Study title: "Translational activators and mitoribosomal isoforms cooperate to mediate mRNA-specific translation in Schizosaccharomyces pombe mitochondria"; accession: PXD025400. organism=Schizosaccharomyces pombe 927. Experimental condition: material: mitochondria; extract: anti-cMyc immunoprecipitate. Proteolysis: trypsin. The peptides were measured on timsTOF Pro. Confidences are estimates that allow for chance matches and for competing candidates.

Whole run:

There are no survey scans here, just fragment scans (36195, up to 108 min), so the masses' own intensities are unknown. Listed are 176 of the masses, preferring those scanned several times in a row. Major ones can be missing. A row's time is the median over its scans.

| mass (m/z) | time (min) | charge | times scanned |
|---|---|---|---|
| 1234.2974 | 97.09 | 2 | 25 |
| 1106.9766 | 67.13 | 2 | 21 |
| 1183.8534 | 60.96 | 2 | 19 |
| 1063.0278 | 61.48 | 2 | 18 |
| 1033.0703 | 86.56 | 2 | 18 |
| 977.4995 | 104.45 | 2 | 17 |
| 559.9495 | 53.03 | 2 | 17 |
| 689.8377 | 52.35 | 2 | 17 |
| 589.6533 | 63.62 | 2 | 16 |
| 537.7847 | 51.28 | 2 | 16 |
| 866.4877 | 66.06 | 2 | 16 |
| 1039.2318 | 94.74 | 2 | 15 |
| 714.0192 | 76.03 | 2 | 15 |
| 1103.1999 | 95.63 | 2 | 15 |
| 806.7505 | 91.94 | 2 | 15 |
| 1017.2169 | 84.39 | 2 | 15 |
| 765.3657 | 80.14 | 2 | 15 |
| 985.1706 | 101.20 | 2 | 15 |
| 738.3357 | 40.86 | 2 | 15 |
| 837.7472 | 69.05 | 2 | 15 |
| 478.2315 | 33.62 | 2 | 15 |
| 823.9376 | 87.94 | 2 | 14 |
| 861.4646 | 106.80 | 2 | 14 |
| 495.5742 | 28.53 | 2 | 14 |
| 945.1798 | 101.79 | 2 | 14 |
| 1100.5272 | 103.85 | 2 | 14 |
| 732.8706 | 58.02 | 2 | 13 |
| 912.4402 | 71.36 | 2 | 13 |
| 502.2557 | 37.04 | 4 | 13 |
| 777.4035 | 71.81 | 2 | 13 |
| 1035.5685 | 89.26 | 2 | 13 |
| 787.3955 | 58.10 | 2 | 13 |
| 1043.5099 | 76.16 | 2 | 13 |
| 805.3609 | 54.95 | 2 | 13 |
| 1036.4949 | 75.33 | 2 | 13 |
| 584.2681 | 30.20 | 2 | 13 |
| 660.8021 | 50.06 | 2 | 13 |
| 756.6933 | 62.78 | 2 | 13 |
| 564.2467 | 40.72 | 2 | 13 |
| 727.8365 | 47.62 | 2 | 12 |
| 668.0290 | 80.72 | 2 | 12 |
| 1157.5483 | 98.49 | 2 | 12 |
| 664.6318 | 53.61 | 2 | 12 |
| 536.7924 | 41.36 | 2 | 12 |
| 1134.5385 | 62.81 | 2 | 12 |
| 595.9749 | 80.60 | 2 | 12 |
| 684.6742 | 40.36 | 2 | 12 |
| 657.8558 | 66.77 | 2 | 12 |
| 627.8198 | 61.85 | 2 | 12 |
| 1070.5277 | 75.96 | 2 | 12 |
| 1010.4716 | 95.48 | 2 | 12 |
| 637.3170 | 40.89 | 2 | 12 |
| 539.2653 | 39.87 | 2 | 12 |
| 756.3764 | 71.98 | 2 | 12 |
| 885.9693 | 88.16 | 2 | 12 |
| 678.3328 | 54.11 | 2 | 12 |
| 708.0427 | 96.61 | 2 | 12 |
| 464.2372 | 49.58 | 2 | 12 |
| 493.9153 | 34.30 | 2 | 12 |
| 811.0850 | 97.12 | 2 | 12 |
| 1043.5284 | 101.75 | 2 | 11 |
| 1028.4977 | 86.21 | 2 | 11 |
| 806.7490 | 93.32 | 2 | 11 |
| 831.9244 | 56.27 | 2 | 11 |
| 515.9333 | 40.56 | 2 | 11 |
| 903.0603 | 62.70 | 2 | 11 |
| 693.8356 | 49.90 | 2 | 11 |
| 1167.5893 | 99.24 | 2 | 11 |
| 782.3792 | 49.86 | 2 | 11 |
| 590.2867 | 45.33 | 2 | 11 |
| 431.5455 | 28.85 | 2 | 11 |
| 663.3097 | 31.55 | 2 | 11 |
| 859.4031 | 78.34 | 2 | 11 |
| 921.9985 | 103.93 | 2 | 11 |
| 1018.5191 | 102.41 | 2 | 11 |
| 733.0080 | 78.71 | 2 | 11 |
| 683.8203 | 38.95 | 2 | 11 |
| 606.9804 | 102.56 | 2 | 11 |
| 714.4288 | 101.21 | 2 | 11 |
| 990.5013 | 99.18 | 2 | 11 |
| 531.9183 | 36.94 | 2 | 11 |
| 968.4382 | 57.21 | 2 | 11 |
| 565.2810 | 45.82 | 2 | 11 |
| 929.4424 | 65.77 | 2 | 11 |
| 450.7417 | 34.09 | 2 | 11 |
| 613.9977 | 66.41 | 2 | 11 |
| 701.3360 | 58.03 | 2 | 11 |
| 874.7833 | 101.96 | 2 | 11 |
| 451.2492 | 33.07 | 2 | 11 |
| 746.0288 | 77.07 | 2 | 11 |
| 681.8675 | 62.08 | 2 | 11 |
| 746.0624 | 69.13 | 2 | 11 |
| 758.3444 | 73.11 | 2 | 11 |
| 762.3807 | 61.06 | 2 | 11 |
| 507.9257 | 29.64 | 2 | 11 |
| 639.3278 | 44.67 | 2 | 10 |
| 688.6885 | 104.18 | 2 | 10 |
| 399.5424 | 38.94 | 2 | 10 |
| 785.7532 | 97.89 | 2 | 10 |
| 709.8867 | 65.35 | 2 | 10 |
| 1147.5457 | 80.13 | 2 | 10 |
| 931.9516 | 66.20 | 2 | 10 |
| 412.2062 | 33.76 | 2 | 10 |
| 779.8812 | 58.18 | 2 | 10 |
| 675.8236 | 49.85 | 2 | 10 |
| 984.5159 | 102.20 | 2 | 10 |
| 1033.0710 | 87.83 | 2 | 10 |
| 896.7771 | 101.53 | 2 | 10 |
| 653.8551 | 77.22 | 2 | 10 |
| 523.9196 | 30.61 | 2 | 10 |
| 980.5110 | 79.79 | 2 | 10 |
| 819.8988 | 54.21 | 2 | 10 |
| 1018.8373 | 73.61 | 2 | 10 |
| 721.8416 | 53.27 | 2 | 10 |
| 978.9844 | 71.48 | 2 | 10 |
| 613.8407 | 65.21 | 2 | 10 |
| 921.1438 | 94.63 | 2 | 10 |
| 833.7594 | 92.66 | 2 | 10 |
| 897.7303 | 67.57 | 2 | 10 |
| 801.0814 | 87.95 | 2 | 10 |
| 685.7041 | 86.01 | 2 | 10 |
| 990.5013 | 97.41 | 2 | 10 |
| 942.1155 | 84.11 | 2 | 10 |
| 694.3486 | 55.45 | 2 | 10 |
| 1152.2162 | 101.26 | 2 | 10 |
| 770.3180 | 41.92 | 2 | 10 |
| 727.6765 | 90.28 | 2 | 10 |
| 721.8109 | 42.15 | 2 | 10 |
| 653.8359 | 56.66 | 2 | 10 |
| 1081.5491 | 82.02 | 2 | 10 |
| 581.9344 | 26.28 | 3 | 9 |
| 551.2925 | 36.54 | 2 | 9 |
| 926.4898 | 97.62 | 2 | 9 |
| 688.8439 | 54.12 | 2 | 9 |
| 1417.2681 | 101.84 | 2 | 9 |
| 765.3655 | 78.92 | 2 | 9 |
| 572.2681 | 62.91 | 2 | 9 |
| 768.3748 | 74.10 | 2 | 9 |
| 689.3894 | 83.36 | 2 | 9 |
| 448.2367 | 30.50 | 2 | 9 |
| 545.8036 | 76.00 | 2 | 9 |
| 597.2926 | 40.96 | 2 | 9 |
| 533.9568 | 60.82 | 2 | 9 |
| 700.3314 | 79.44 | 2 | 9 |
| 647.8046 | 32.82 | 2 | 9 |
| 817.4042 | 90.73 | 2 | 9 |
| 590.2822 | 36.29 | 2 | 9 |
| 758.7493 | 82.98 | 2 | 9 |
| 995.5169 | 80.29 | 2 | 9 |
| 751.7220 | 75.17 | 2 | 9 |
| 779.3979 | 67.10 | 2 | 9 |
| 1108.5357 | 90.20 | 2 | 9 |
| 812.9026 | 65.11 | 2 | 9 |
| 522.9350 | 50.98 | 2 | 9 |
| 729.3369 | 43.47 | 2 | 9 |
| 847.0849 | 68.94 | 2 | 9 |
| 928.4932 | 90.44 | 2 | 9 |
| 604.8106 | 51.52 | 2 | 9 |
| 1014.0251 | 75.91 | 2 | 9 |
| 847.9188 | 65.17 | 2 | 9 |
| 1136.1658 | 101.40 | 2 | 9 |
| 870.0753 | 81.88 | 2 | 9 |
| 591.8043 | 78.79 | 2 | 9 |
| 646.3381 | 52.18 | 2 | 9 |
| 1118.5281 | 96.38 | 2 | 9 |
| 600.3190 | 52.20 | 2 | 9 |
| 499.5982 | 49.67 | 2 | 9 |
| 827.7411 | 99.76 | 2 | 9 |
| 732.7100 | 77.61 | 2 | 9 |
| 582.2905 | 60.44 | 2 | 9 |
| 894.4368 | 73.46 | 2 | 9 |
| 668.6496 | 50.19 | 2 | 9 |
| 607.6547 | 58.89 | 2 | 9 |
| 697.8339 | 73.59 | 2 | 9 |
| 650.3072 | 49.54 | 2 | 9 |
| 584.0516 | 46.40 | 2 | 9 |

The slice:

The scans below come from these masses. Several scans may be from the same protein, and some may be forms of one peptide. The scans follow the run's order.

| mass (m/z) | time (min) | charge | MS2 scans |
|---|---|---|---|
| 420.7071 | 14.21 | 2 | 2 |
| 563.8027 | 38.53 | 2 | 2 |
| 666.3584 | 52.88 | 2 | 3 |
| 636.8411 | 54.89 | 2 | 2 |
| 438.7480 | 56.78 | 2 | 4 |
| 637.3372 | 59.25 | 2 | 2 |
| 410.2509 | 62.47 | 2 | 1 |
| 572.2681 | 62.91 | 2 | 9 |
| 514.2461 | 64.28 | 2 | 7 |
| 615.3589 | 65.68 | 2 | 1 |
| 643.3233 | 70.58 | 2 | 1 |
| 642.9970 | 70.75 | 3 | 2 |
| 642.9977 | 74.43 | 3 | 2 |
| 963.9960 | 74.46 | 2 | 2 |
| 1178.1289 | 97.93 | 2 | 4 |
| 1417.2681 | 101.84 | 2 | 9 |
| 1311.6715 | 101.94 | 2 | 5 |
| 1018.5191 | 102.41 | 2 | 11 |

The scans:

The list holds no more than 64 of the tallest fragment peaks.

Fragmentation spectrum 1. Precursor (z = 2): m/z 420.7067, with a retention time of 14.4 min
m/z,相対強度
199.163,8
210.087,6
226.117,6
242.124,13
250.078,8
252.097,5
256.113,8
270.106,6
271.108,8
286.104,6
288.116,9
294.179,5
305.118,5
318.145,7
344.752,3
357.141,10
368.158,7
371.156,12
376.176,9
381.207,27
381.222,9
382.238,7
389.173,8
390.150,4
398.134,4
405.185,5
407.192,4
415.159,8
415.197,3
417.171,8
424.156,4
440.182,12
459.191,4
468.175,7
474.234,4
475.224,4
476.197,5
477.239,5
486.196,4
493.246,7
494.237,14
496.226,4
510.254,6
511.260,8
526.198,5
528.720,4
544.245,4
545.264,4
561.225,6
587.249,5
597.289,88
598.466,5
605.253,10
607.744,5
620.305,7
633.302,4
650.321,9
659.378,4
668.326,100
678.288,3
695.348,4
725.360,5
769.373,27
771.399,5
Top candidate: ATASESFK
Reliability: 99%
Fragment ions:
y2 294.179
y3 381.207
y4 510.254
y5 597.289
y6 668.326
y7 769.373
y6-H2O 650.321
b3-H2O 226.117
internal-ASE-H2O 270.106
internal-ASE 288.116

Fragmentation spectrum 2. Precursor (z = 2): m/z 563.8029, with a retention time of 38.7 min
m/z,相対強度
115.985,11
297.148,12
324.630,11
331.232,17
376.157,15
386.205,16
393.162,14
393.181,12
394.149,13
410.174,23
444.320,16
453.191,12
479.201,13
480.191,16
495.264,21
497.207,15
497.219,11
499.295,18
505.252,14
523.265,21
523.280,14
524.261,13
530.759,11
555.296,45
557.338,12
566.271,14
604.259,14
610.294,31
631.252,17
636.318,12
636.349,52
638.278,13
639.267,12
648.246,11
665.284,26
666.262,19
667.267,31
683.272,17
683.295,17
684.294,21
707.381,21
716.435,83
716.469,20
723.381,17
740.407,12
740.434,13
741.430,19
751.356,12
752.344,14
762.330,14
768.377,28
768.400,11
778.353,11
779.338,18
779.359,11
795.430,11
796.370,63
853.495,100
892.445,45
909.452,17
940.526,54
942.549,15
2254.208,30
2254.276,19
Top candidate: WSHGNTLLAK
Reliability: 99%
Fragment ions:
y3 331.232
y4 444.320
y7 716.435
y8 853.495
y9 940.526
b6 683.295
b7 796.370
b8 909.452
b3-H2O 393.162
b6-H2O 665.284
b6-NH3 666.262
b7-NH3 779.359
b8-NH3 892.445
a7 768.377
p-NH3^2+ 555.296
internal-GNTL 386.205

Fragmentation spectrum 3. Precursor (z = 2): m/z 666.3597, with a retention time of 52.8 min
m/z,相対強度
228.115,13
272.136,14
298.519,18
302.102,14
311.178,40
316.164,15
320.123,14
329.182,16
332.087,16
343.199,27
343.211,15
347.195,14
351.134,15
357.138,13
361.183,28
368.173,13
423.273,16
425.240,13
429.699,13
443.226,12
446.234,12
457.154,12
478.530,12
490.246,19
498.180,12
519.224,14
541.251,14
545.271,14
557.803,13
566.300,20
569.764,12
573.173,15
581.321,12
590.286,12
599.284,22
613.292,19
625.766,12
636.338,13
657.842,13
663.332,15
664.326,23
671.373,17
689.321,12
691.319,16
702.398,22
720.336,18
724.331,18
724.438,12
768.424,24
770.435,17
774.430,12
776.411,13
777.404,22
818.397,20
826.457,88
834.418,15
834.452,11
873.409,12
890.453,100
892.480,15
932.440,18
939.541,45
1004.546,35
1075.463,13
Top candidate: VTQLGGLM[Oxidation]VQNR
Reliability: 90%
Fragment ions:
y5 663.332
y6 776.411
y8 890.453
y10^2+ 566.300
b3 329.182
y2-NH3 272.136
y8-CH4SO 826.457
y9-CH4SO 939.541
b4-NH3 425.240
p-NH3^2+ 657.842

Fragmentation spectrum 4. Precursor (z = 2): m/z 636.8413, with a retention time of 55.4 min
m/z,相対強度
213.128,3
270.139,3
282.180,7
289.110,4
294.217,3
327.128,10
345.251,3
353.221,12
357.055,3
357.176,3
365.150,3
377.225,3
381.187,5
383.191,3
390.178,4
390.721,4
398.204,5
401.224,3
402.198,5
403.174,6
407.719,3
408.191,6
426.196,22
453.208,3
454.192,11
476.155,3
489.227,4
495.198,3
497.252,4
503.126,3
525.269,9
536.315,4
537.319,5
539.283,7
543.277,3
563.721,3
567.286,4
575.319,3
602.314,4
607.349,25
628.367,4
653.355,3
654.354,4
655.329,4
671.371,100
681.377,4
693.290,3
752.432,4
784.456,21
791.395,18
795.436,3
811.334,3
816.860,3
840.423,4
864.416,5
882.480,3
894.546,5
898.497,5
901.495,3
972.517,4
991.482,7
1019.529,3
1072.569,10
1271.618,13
Top candidate: SLSSNIPNDVVK
Reliability: 90%
Fragment ions:
y3 345.251
y6 671.371
y7 784.456
y8 898.497
y10 1072.569
b5 489.227
b6 602.314
y6-H2O 653.355
b4-H2O 357.176
internal-PND 327.128
internal-LSSN 402.198
internal-PNDV 426.196
internal-PNDVV 525.269

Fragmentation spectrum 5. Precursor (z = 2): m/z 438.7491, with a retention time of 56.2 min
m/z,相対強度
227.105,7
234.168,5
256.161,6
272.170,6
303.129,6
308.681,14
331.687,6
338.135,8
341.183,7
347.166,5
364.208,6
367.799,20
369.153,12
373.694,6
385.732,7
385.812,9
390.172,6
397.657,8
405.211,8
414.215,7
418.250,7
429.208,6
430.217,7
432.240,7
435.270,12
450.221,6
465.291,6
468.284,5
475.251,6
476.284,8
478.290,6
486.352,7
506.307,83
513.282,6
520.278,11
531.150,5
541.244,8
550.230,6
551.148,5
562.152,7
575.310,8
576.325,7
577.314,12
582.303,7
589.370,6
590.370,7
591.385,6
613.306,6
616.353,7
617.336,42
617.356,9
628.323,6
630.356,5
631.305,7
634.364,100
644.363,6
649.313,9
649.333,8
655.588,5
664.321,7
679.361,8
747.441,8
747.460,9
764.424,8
Top candidate: EIQAFIR
Reliability: 80%
Not ruled out: none of these, probability 20%
Fragment ions:
y3 435.270
y4 506.307
y5 634.364
y6 747.460
y3-NH3 418.250
y5-NH3 617.336

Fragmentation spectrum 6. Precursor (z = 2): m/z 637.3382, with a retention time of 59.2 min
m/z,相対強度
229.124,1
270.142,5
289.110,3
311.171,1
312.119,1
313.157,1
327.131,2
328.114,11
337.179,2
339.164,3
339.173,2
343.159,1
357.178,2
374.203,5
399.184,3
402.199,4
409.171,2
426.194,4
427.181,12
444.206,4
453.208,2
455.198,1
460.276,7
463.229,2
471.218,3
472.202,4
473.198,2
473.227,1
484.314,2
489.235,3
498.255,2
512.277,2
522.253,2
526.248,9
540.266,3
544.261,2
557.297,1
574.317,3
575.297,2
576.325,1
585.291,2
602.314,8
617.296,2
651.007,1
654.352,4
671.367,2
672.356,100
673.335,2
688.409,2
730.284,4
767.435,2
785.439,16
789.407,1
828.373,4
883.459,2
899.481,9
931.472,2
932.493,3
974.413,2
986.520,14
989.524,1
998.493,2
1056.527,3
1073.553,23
Relative to scan 4, this peptide measures about 0.99 Da heavier. Shared peaks include that scan's b5 and b6. Moved by the same mass: scan 4's y6 to 672.356, y7 to 785.439, y8 to 899.481, y10 to 1073.553.
Top candidate: SLSSNIPN[Deamidated]DVVK
Reliability: 98%
Fragment ions:
y4 460.276
y5 575.297
y6 672.356
y7 785.439
y8 899.481
y9 986.520
y10 1073.553
b5 489.235
b6 602.314
y5-H2O 557.297
y6-H2O 654.352
y7-H2O 767.435
y10-NH3 1056.527
b3-H2O 270.142
b4-H2O 357.178
b5-H2O 471.218
b5-NH3 472.202
b6-NH3 585.291
a6 574.317
internal-PN[Deamidated]D 328.114
internal-LSSN 402.199
internal-PN[Deamidated]DV 427.181
internal-PN[Deamidated]DVV 526.248

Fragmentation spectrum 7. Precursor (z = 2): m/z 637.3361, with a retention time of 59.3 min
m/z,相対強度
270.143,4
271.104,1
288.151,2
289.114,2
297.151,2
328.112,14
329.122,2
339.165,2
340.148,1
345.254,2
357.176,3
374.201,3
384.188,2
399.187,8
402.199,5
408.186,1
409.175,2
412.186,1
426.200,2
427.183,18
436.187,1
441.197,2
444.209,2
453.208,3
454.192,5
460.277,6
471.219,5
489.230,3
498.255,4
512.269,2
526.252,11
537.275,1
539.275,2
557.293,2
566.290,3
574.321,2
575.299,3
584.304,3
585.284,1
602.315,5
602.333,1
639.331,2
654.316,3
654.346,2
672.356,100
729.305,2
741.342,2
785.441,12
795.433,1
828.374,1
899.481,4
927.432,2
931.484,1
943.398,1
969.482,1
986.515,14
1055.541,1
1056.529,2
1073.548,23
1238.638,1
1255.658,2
Same precursor as scan 6 and at about the same time. Recurring here: that scan's b6, y4, y5, y6, y7, y8, y9 and y10.
Top candidate: SLSSNIPN[Deamidated]DVVK
Reliability: 95%
Fragment ions:
y3 345.254
y4 460.277
y5 575.299
y6 672.356
y7 785.441
y8 899.481
y9 986.515
y10 1073.548
y10^2+ 537.275
b5 489.230
b6 602.315
y5-H2O 557.293
y6-H2O 654.346
y9-NH3 969.482
y10-H2O 1055.541
y10-NH3 1056.529
b3-H2O 270.143
b4-H2O 357.176
b5-H2O 471.219
b6-H2O 584.304
b6-NH3 585.284
a6 574.321
internal-SSN-H2O 271.104
internal-SSN 289.114
internal-PN[Deamidated]D 328.112
internal-LSSN 402.199
internal-PN[Deamidated]DV 427.183
internal-IPN[Deamidated]D 441.197
internal-PN[Deamidated]DVV 526.252

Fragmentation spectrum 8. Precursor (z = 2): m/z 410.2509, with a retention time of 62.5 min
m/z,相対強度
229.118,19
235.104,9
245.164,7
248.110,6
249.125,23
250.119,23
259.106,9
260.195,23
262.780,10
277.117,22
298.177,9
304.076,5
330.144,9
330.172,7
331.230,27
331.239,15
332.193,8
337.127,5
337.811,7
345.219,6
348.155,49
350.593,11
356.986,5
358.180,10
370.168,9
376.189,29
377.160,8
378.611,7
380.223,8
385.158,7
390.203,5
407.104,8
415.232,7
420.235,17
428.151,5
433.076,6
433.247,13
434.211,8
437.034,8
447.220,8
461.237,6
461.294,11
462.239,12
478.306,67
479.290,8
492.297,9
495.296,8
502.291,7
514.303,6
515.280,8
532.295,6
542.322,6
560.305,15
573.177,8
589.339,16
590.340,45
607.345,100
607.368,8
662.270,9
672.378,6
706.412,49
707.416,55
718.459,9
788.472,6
Top candidate: LVEFALK
Reliability: 99%
Fragment ions:
y2 260.195
y3 331.230
y4 478.306
y5 607.345
y6 706.412
b5 560.305
y5-H2O 589.339
internal-EFA-H2O 330.144
internal-FAL 332.193
internal-EFA 348.155
internal-VEFA 447.220
internal-EFAL 461.237

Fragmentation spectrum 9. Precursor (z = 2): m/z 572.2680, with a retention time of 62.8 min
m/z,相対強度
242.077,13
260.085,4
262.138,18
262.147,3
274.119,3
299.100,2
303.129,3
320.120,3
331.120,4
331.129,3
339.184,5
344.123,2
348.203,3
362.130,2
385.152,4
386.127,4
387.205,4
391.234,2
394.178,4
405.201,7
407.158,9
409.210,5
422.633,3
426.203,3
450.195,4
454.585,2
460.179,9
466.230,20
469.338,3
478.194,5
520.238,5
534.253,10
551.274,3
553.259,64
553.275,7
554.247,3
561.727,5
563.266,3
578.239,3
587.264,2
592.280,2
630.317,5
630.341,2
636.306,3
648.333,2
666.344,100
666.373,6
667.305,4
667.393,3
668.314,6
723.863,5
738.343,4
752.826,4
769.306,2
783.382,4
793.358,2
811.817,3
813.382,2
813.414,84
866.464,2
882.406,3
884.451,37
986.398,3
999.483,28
Top candidate: GSDAFISGFDK
Reliability: 99%
Fragment ions:
y2 262.138
y3 409.210
y4 466.230
y5 553.259
y6 666.344
y7 813.414
y8 884.451
y9 999.483
b3 260.085
b4 331.129
b5 478.194
b9 882.406
y6-H2O 648.333
b3-H2O 242.077
b5-H2O 460.179
a4 303.129
a5 450.195
p-H2O^2+ 563.266
internal-SGFD 407.158

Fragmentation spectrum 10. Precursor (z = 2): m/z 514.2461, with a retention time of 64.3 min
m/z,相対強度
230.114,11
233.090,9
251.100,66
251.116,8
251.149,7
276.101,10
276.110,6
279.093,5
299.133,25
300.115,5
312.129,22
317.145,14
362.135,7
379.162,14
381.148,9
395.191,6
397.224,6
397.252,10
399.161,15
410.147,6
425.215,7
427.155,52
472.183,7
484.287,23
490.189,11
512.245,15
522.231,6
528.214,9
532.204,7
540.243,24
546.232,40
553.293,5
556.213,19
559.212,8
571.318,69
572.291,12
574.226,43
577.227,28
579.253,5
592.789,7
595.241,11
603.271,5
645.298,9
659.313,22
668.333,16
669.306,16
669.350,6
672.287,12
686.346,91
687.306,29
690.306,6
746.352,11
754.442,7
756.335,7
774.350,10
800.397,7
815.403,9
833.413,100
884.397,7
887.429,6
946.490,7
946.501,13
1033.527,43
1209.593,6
Top candidate: none found

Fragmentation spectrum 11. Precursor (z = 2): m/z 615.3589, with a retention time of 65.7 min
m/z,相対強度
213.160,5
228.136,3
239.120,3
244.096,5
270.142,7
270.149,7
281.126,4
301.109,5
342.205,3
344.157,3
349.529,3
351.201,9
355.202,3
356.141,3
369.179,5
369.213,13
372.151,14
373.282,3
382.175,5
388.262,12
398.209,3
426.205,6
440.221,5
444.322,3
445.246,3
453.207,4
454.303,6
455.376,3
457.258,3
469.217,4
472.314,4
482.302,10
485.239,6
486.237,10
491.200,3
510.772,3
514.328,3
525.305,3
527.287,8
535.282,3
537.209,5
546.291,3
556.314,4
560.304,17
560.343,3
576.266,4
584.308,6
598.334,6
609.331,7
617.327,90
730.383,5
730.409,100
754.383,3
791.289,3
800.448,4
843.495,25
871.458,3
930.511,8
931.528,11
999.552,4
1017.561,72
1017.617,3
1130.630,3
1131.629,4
Top candidate: VLSSILGGDAAVK
Reliability: 99%
Fragment ions:
y6 560.304
y7 617.327
y8 730.409
y9 843.495
y11 1017.561
y12 1130.630
b2 213.160
y10-NH3^2+ 457.258
y11-H2O 999.552
b4-H2O 369.213
b5-H2O 482.302
internal-LGG 228.136
y12 isotope 1131.629

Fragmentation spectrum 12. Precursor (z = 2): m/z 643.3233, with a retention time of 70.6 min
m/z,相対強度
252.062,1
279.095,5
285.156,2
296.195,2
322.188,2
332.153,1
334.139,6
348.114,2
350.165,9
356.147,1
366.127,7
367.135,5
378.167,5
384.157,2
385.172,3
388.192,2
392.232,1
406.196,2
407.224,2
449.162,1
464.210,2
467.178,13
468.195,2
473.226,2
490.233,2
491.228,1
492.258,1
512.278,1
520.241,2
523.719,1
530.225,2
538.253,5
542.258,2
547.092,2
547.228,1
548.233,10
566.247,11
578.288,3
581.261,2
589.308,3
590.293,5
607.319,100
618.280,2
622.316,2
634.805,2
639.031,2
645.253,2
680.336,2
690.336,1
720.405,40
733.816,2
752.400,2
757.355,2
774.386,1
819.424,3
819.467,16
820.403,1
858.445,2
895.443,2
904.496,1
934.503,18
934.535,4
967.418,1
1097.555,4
Top candidate: TSYDVLPTSFR
Reliability: 99%
Fragment ions:
y2 322.188
y5 607.319
y6 720.405
y7 819.467
y8 934.503
y9 1097.555
b4 467.178
b5 566.247
y4-H2O 492.258
y5-H2O 589.308
y5-NH3 590.293
b3-H2O 334.139
b4-H2O 449.162
b5-H2O 548.233
a5 538.253
p-NH3^2+ 634.805
internal-YD 279.095
internal-SYD 366.127
internal-YDV 378.167

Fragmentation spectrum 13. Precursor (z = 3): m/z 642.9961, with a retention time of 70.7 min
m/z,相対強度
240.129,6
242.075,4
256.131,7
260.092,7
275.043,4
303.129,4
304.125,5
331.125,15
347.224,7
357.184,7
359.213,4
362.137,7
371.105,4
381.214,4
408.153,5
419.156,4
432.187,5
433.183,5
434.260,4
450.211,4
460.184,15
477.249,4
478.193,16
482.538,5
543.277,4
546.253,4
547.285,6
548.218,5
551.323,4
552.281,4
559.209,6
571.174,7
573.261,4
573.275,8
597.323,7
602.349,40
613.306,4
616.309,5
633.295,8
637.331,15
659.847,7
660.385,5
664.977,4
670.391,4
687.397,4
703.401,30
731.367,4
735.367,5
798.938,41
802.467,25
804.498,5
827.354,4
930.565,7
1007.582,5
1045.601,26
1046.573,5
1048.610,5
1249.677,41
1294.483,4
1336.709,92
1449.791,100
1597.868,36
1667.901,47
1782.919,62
Relative to scan 9, the neutral mass is about 783.45 Da heavier. The peaks in common include scan 9's b3, b4 and b5. Moved by the same mass: scan 9's y2 to 1045.601 (y10 here), y4 to 1249.677 (y12 here), y5 to 1336.709 (y13 here), y6 to 1449.791 (y14 here), y8 to 1667.901 (y16 here).
Top candidate: GSDAFISGFDKVTPASISK
Reliability: 99%
Fragment ions:
y3 347.224
y4 434.260
y6 602.349
y7 703.401
y8 802.467
y9 930.565
y10 1045.601
y12 1249.677
y13 1336.709
y14 1449.791
y15^2+ 798.938
y16 1667.901
y17 1782.919
b3 260.092
b4 331.125
b5 478.193
y13-H2O^2+ 659.847
b3-H2O 242.075
b5-H2O 460.184
b6-H2O 573.261
a4 303.129
p-NH3^3+ 637.331
internal-PAS 256.131

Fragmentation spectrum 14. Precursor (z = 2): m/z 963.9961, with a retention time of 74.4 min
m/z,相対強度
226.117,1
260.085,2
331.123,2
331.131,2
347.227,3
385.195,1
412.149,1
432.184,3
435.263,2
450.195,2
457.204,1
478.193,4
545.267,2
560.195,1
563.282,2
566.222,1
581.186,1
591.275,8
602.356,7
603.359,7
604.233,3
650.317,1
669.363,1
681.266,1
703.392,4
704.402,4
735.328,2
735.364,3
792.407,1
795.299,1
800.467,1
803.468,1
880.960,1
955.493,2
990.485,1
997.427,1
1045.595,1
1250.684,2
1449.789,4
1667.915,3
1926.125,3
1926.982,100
Same neutral mass as scan 13, in a different charge state, but 4 min later. The peaks in common include scan 13's b4, b5, y3, y6, y7, y10, y14 and y16.
Top candidate: GSDAFISGFDKVTPASISK
Reliability: 99%
Fragment ions:
y3 347.227
y6 602.356
y7 703.392
y10 1045.595
y14 1449.789
y16 1667.915
b3 260.085
b4 331.123
b5 478.193
b6 591.275
b8 735.328
b10 997.427
a5 450.195
a6 563.282
p-NH3^2+ 955.493
p 1926.982

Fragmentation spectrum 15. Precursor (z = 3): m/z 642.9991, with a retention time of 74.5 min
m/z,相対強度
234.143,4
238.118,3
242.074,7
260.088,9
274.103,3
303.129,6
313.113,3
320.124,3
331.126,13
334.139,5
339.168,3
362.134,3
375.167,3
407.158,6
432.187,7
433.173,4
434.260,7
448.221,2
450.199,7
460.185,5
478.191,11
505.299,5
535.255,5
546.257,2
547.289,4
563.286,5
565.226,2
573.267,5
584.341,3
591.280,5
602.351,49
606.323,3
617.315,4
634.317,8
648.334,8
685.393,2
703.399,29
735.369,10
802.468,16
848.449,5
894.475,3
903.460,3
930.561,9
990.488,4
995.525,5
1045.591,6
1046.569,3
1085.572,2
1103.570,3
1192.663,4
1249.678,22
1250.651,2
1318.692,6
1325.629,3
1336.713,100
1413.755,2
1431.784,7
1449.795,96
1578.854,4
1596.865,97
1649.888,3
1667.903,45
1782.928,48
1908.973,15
Same neutral mass as scan 14, in a different charge state and at about the same time. Recurring here: that scan's b4, b5, b6, y6, y7, y10, y14 and y16.
Top candidate: GSDAFISGFDKVTPASISK
Reliability: 99%
Fragment ions:
y2 234.143
y4 434.260
y5 505.299
y6 602.351
y7 703.399
y8 802.468
y9 930.561
y10 1045.591
y11 1192.663
y12 1249.678
y13 1336.713
y14 1449.795
y15 1596.865
y16 1667.903
y17 1782.928
b3 260.088
b4 331.126
b5 478.191
b6 591.280
b13 1325.629
y6-H2O 584.341
y7-H2O 685.393
y13-H2O 1318.692
y14-H2O 1431.784
y15-H2O 1578.854
y16-H2O 1649.888
b3-H2O 242.074
b4-H2O 313.113
b5-H2O 460.185
b6-H2O 573.267
a4 303.129
a5 450.199
a6 563.286
internal-SDA 274.103
internal-GFD 320.124
internal-DAF 334.139
internal-SGFD 407.158
internal-GFDK 448.221

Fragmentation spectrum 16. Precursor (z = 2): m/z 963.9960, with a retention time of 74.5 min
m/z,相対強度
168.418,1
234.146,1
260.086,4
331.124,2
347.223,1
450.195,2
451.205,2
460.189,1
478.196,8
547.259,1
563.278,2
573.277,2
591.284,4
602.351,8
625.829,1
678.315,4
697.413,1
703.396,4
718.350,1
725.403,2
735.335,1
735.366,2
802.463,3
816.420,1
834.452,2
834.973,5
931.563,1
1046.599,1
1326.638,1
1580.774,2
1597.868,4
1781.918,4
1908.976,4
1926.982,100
The same precursor as scan 14 and at about the same time. The peaks in common include scan 14's b3, b4, b5, b6, b8, y3, y6 and y7.
Top candidate: GSDAFISGFDKVTPASISK
Reliability: 99%
Fragment ions:
y2 234.146
y3 347.223
y6 602.351
y7 703.396
y8 802.463
y14^2+ 725.403
y16^2+ 834.452
b3 260.086
b4 331.124
b5 478.196
b6 591.284
b7 678.315
b8 735.335
b16 1580.774
b5-H2O 460.189
b6-H2O 573.277
a5 450.195
p 1926.982

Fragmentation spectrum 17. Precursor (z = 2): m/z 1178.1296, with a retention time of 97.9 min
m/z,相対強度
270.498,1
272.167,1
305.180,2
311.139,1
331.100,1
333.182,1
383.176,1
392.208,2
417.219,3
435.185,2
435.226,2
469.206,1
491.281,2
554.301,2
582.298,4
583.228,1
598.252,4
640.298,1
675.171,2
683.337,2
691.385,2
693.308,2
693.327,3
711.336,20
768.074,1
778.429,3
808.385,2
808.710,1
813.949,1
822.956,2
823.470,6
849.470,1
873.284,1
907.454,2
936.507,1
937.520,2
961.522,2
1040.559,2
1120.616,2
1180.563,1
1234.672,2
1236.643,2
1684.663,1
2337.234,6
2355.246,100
Top candidate: YLSAFEPVTLNAISASSLVSASK
Reliability: 99%
Fragment ions:
y3 305.180
y4 392.208
y5 491.281
y7 691.385
y8 778.429
y9 849.470
y10 936.507
y12 1120.616
y13 1234.672
y17^2+ 822.956
b4 435.226
b5 582.298
b6 711.336
b7 808.385
b8 907.454
y17-H2O^2+ 813.949
b4-H2O 417.219
b6-H2O 693.327
a6 683.337
p 2355.246
internal-SAFE 435.185

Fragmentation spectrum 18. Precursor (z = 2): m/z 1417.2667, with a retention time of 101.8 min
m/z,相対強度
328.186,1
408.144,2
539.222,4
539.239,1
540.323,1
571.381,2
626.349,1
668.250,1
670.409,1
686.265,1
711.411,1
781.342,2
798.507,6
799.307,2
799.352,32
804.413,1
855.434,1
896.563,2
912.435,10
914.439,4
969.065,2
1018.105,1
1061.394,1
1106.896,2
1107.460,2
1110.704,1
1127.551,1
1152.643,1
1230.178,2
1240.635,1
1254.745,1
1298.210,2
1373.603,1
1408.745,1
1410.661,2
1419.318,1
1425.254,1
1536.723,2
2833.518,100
Top candidate: VVSSLLAKPASTVAVGNLDVLPYYDEL
Reliability: 60%
Not ruled out: none of these, probability 40%
Fragment ions:
y4 539.239
y6 799.352
y7 912.435
y12 1410.661
b7 670.409
b8 798.507
b21^2+ 1018.105
y6-H2O 781.342
p-NH3^2+ 1408.745
p 2833.518
internal-LDV 328.186

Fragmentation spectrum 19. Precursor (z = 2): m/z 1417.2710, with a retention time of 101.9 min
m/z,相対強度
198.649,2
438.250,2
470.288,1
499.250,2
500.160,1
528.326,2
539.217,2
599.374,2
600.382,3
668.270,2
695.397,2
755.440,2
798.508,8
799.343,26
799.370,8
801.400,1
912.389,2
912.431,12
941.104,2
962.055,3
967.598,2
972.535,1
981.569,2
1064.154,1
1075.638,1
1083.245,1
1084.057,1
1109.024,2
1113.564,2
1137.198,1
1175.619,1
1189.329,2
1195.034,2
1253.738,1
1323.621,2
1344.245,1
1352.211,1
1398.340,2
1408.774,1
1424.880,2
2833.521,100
Top candidate: VVSSLLAKPASTVAVGNLDVLPYYDEL
Reliability: 60%
Not ruled out: none of these, probability 40%
Fragment ions:
y6 799.343
y7 912.431
b6 599.374
b8 798.508
b13 1253.738
p 2833.521

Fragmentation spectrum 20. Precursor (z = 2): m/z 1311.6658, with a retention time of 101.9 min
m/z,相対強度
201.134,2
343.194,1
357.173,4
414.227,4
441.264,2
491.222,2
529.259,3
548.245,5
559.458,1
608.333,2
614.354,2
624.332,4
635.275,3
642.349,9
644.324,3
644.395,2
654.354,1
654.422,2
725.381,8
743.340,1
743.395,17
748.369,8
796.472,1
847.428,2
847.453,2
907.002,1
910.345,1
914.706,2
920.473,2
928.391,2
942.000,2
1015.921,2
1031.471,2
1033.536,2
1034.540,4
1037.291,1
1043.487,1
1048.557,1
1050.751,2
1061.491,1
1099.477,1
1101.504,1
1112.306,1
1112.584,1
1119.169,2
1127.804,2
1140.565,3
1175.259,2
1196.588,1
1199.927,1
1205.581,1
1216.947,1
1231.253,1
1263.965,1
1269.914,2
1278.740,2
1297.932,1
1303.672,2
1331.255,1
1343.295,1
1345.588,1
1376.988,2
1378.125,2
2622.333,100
Top candidate: ATAVADLTPYSDASLLSVVISGSC[Carbamidomethyl]PK
Reliability: 90%
Fragment ions:
y4 491.222
y5 548.245
y6 635.275
y7 748.369
y8 847.428
y10 1033.536
y22^2+ 1140.565
b4 343.194
b5 414.227
b6 529.259
b7 642.349
b8 743.395
b12 1205.581
b7-H2O 624.332
b8-H2O 725.381
internal-AVAD 357.173

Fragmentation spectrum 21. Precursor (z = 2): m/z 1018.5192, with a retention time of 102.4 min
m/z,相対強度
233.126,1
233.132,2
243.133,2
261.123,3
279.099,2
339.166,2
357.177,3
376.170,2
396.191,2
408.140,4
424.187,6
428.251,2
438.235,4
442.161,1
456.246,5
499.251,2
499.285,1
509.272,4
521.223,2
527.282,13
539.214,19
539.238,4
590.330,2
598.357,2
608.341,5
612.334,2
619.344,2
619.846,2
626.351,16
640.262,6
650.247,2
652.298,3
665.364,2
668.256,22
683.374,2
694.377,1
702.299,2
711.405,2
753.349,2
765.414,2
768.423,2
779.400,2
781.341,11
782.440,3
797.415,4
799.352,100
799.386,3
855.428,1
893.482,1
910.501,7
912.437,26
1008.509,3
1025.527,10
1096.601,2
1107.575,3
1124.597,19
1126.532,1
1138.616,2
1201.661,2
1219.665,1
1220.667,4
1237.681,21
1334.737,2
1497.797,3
Top candidate: PASTVAVGNLDVLPYYDEL
Reliability: 99%
Fragment ions:
y3 376.170
y4 539.238
y5 702.299
y6 799.352
y7 912.437
y9 1126.532
b4 357.177
b5 456.246
b6 527.282
b7 626.351
b8 683.374
b9 797.415
b10 910.501
b11 1025.527
b12 1124.597
b13 1237.681
b14 1334.737
b15 1497.797
y2-H2O 243.133
y4-H2O 521.223
y6-H2O 781.341
b4-H2O 339.166
b5-H2O 438.235
b6-H2O 509.272
b7-H2O 608.341
b8-H2O 665.364
b9-H2O 779.400
b10-NH3 893.482
b11-NH3 1008.509
b12-NH3 1107.575
b13-H2O 1219.665
a5 428.251
a6 499.285
a7 598.357
a12 1096.601
internal-PY 261.123
internal-YD 279.099
internal-YDE 408.140
internal-PYY 424.187
internal-YYD 442.161
internal-PYYD 539.214
internal-PYYDE 668.256

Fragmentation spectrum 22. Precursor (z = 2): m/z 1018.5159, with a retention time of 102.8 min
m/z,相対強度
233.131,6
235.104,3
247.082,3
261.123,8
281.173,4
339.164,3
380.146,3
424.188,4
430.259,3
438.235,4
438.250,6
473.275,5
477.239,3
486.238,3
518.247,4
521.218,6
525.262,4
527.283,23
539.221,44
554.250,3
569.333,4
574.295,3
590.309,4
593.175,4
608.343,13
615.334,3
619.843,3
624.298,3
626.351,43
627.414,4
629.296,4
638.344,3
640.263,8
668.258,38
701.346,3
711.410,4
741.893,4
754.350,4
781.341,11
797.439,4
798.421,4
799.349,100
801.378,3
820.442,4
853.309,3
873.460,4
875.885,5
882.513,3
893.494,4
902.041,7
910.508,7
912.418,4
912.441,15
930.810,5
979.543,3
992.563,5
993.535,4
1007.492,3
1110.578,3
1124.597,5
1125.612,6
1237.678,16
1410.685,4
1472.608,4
Same precursor as scan 21 and at about the same time. The peaks in common include scan 21's b6, b7, b10, b12, b13, y6 and y7.
Top candidate: PASTVAVGNLDVLPYYDEL
Reliability: 90%
Fragment ions:
y6 799.349
y7 912.441
y12 1410.685
b6 527.283
b7 626.351
b10 910.508
b12 1124.597
b13 1237.678
y4-H2O 521.218
y6-H2O 781.341
b4-H2O 339.164
b5-H2O 438.235
b7-H2O 608.343
internal-PY-CO 233.131
internal-PY 261.123
internal-PYY 424.188
internal-VLPY 473.275
internal-PYYDE 668.258

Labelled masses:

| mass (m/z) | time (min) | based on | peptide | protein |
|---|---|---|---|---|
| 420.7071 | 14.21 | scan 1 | ATASESFK | qcr2 |
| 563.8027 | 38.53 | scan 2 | WSHGNTLLAK | qcr2 |
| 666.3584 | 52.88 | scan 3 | VTQLGGLM[Oxidation]VQNR | ptc1 |
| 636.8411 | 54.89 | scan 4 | SLSSNIPNDVVK | qcr2 |
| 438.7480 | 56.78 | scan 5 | EIQAFIR (uncertain) | cbs2, if the peptide is right |
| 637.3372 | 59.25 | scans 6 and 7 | SLSSNIPN[Deamidated]DVVK | qcr2 |
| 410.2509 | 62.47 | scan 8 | LVEFALK | ptc1 |
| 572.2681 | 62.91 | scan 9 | GSDAFISGFDK | qcr2 |
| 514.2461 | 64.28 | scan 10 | unlabelled | - |
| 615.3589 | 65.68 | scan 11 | VLSSILGGDAAVK | qcr2 |
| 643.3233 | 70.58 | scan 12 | TSYDVLPTSFR | cbs2 |
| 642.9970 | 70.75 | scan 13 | GSDAFISGFDKVTPASISK | qcr2 |
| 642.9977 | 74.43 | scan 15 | GSDAFISGFDKVTPASISK | qcr2 |
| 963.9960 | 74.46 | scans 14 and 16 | GSDAFISGFDKVTPASISK | qcr2 |
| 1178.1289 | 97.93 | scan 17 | YLSAFEPVTLNAISASSLVSASK | qcr2 |
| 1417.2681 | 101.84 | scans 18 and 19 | VVSSLLAKPASTVAVGNLDVLPYYDEL (uncertain) | qcr2, if the peptide is right |
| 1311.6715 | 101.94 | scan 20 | ATAVADLTPYSDASLLSVVISGSC[Carbamidomethyl]PK | qcr2 |
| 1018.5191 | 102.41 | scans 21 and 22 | PASTVAVGNLDVLPYYDEL | qcr2 |

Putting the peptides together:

- Scans 1, 2, 4, 6, 7, 9, 11, 13, 14, 15, 16, 17, 20, 21 and 22: 9 peptides of Cytochrome b-c1 complex subunit 2, mitochondrial (qcr2, P78761). These scans cover residues 265-287, 297-322, 326-333, 337-348, 358-399 and 408-426 of its 426 residues. Scans 18 and 19 may belong here too.
- Scans 3 and 8: 2 peptides of Protein phosphatase 2C homolog 1 (ptc1, P40371). These scans cover residues 220-231 and 303-309 of its 347 residues.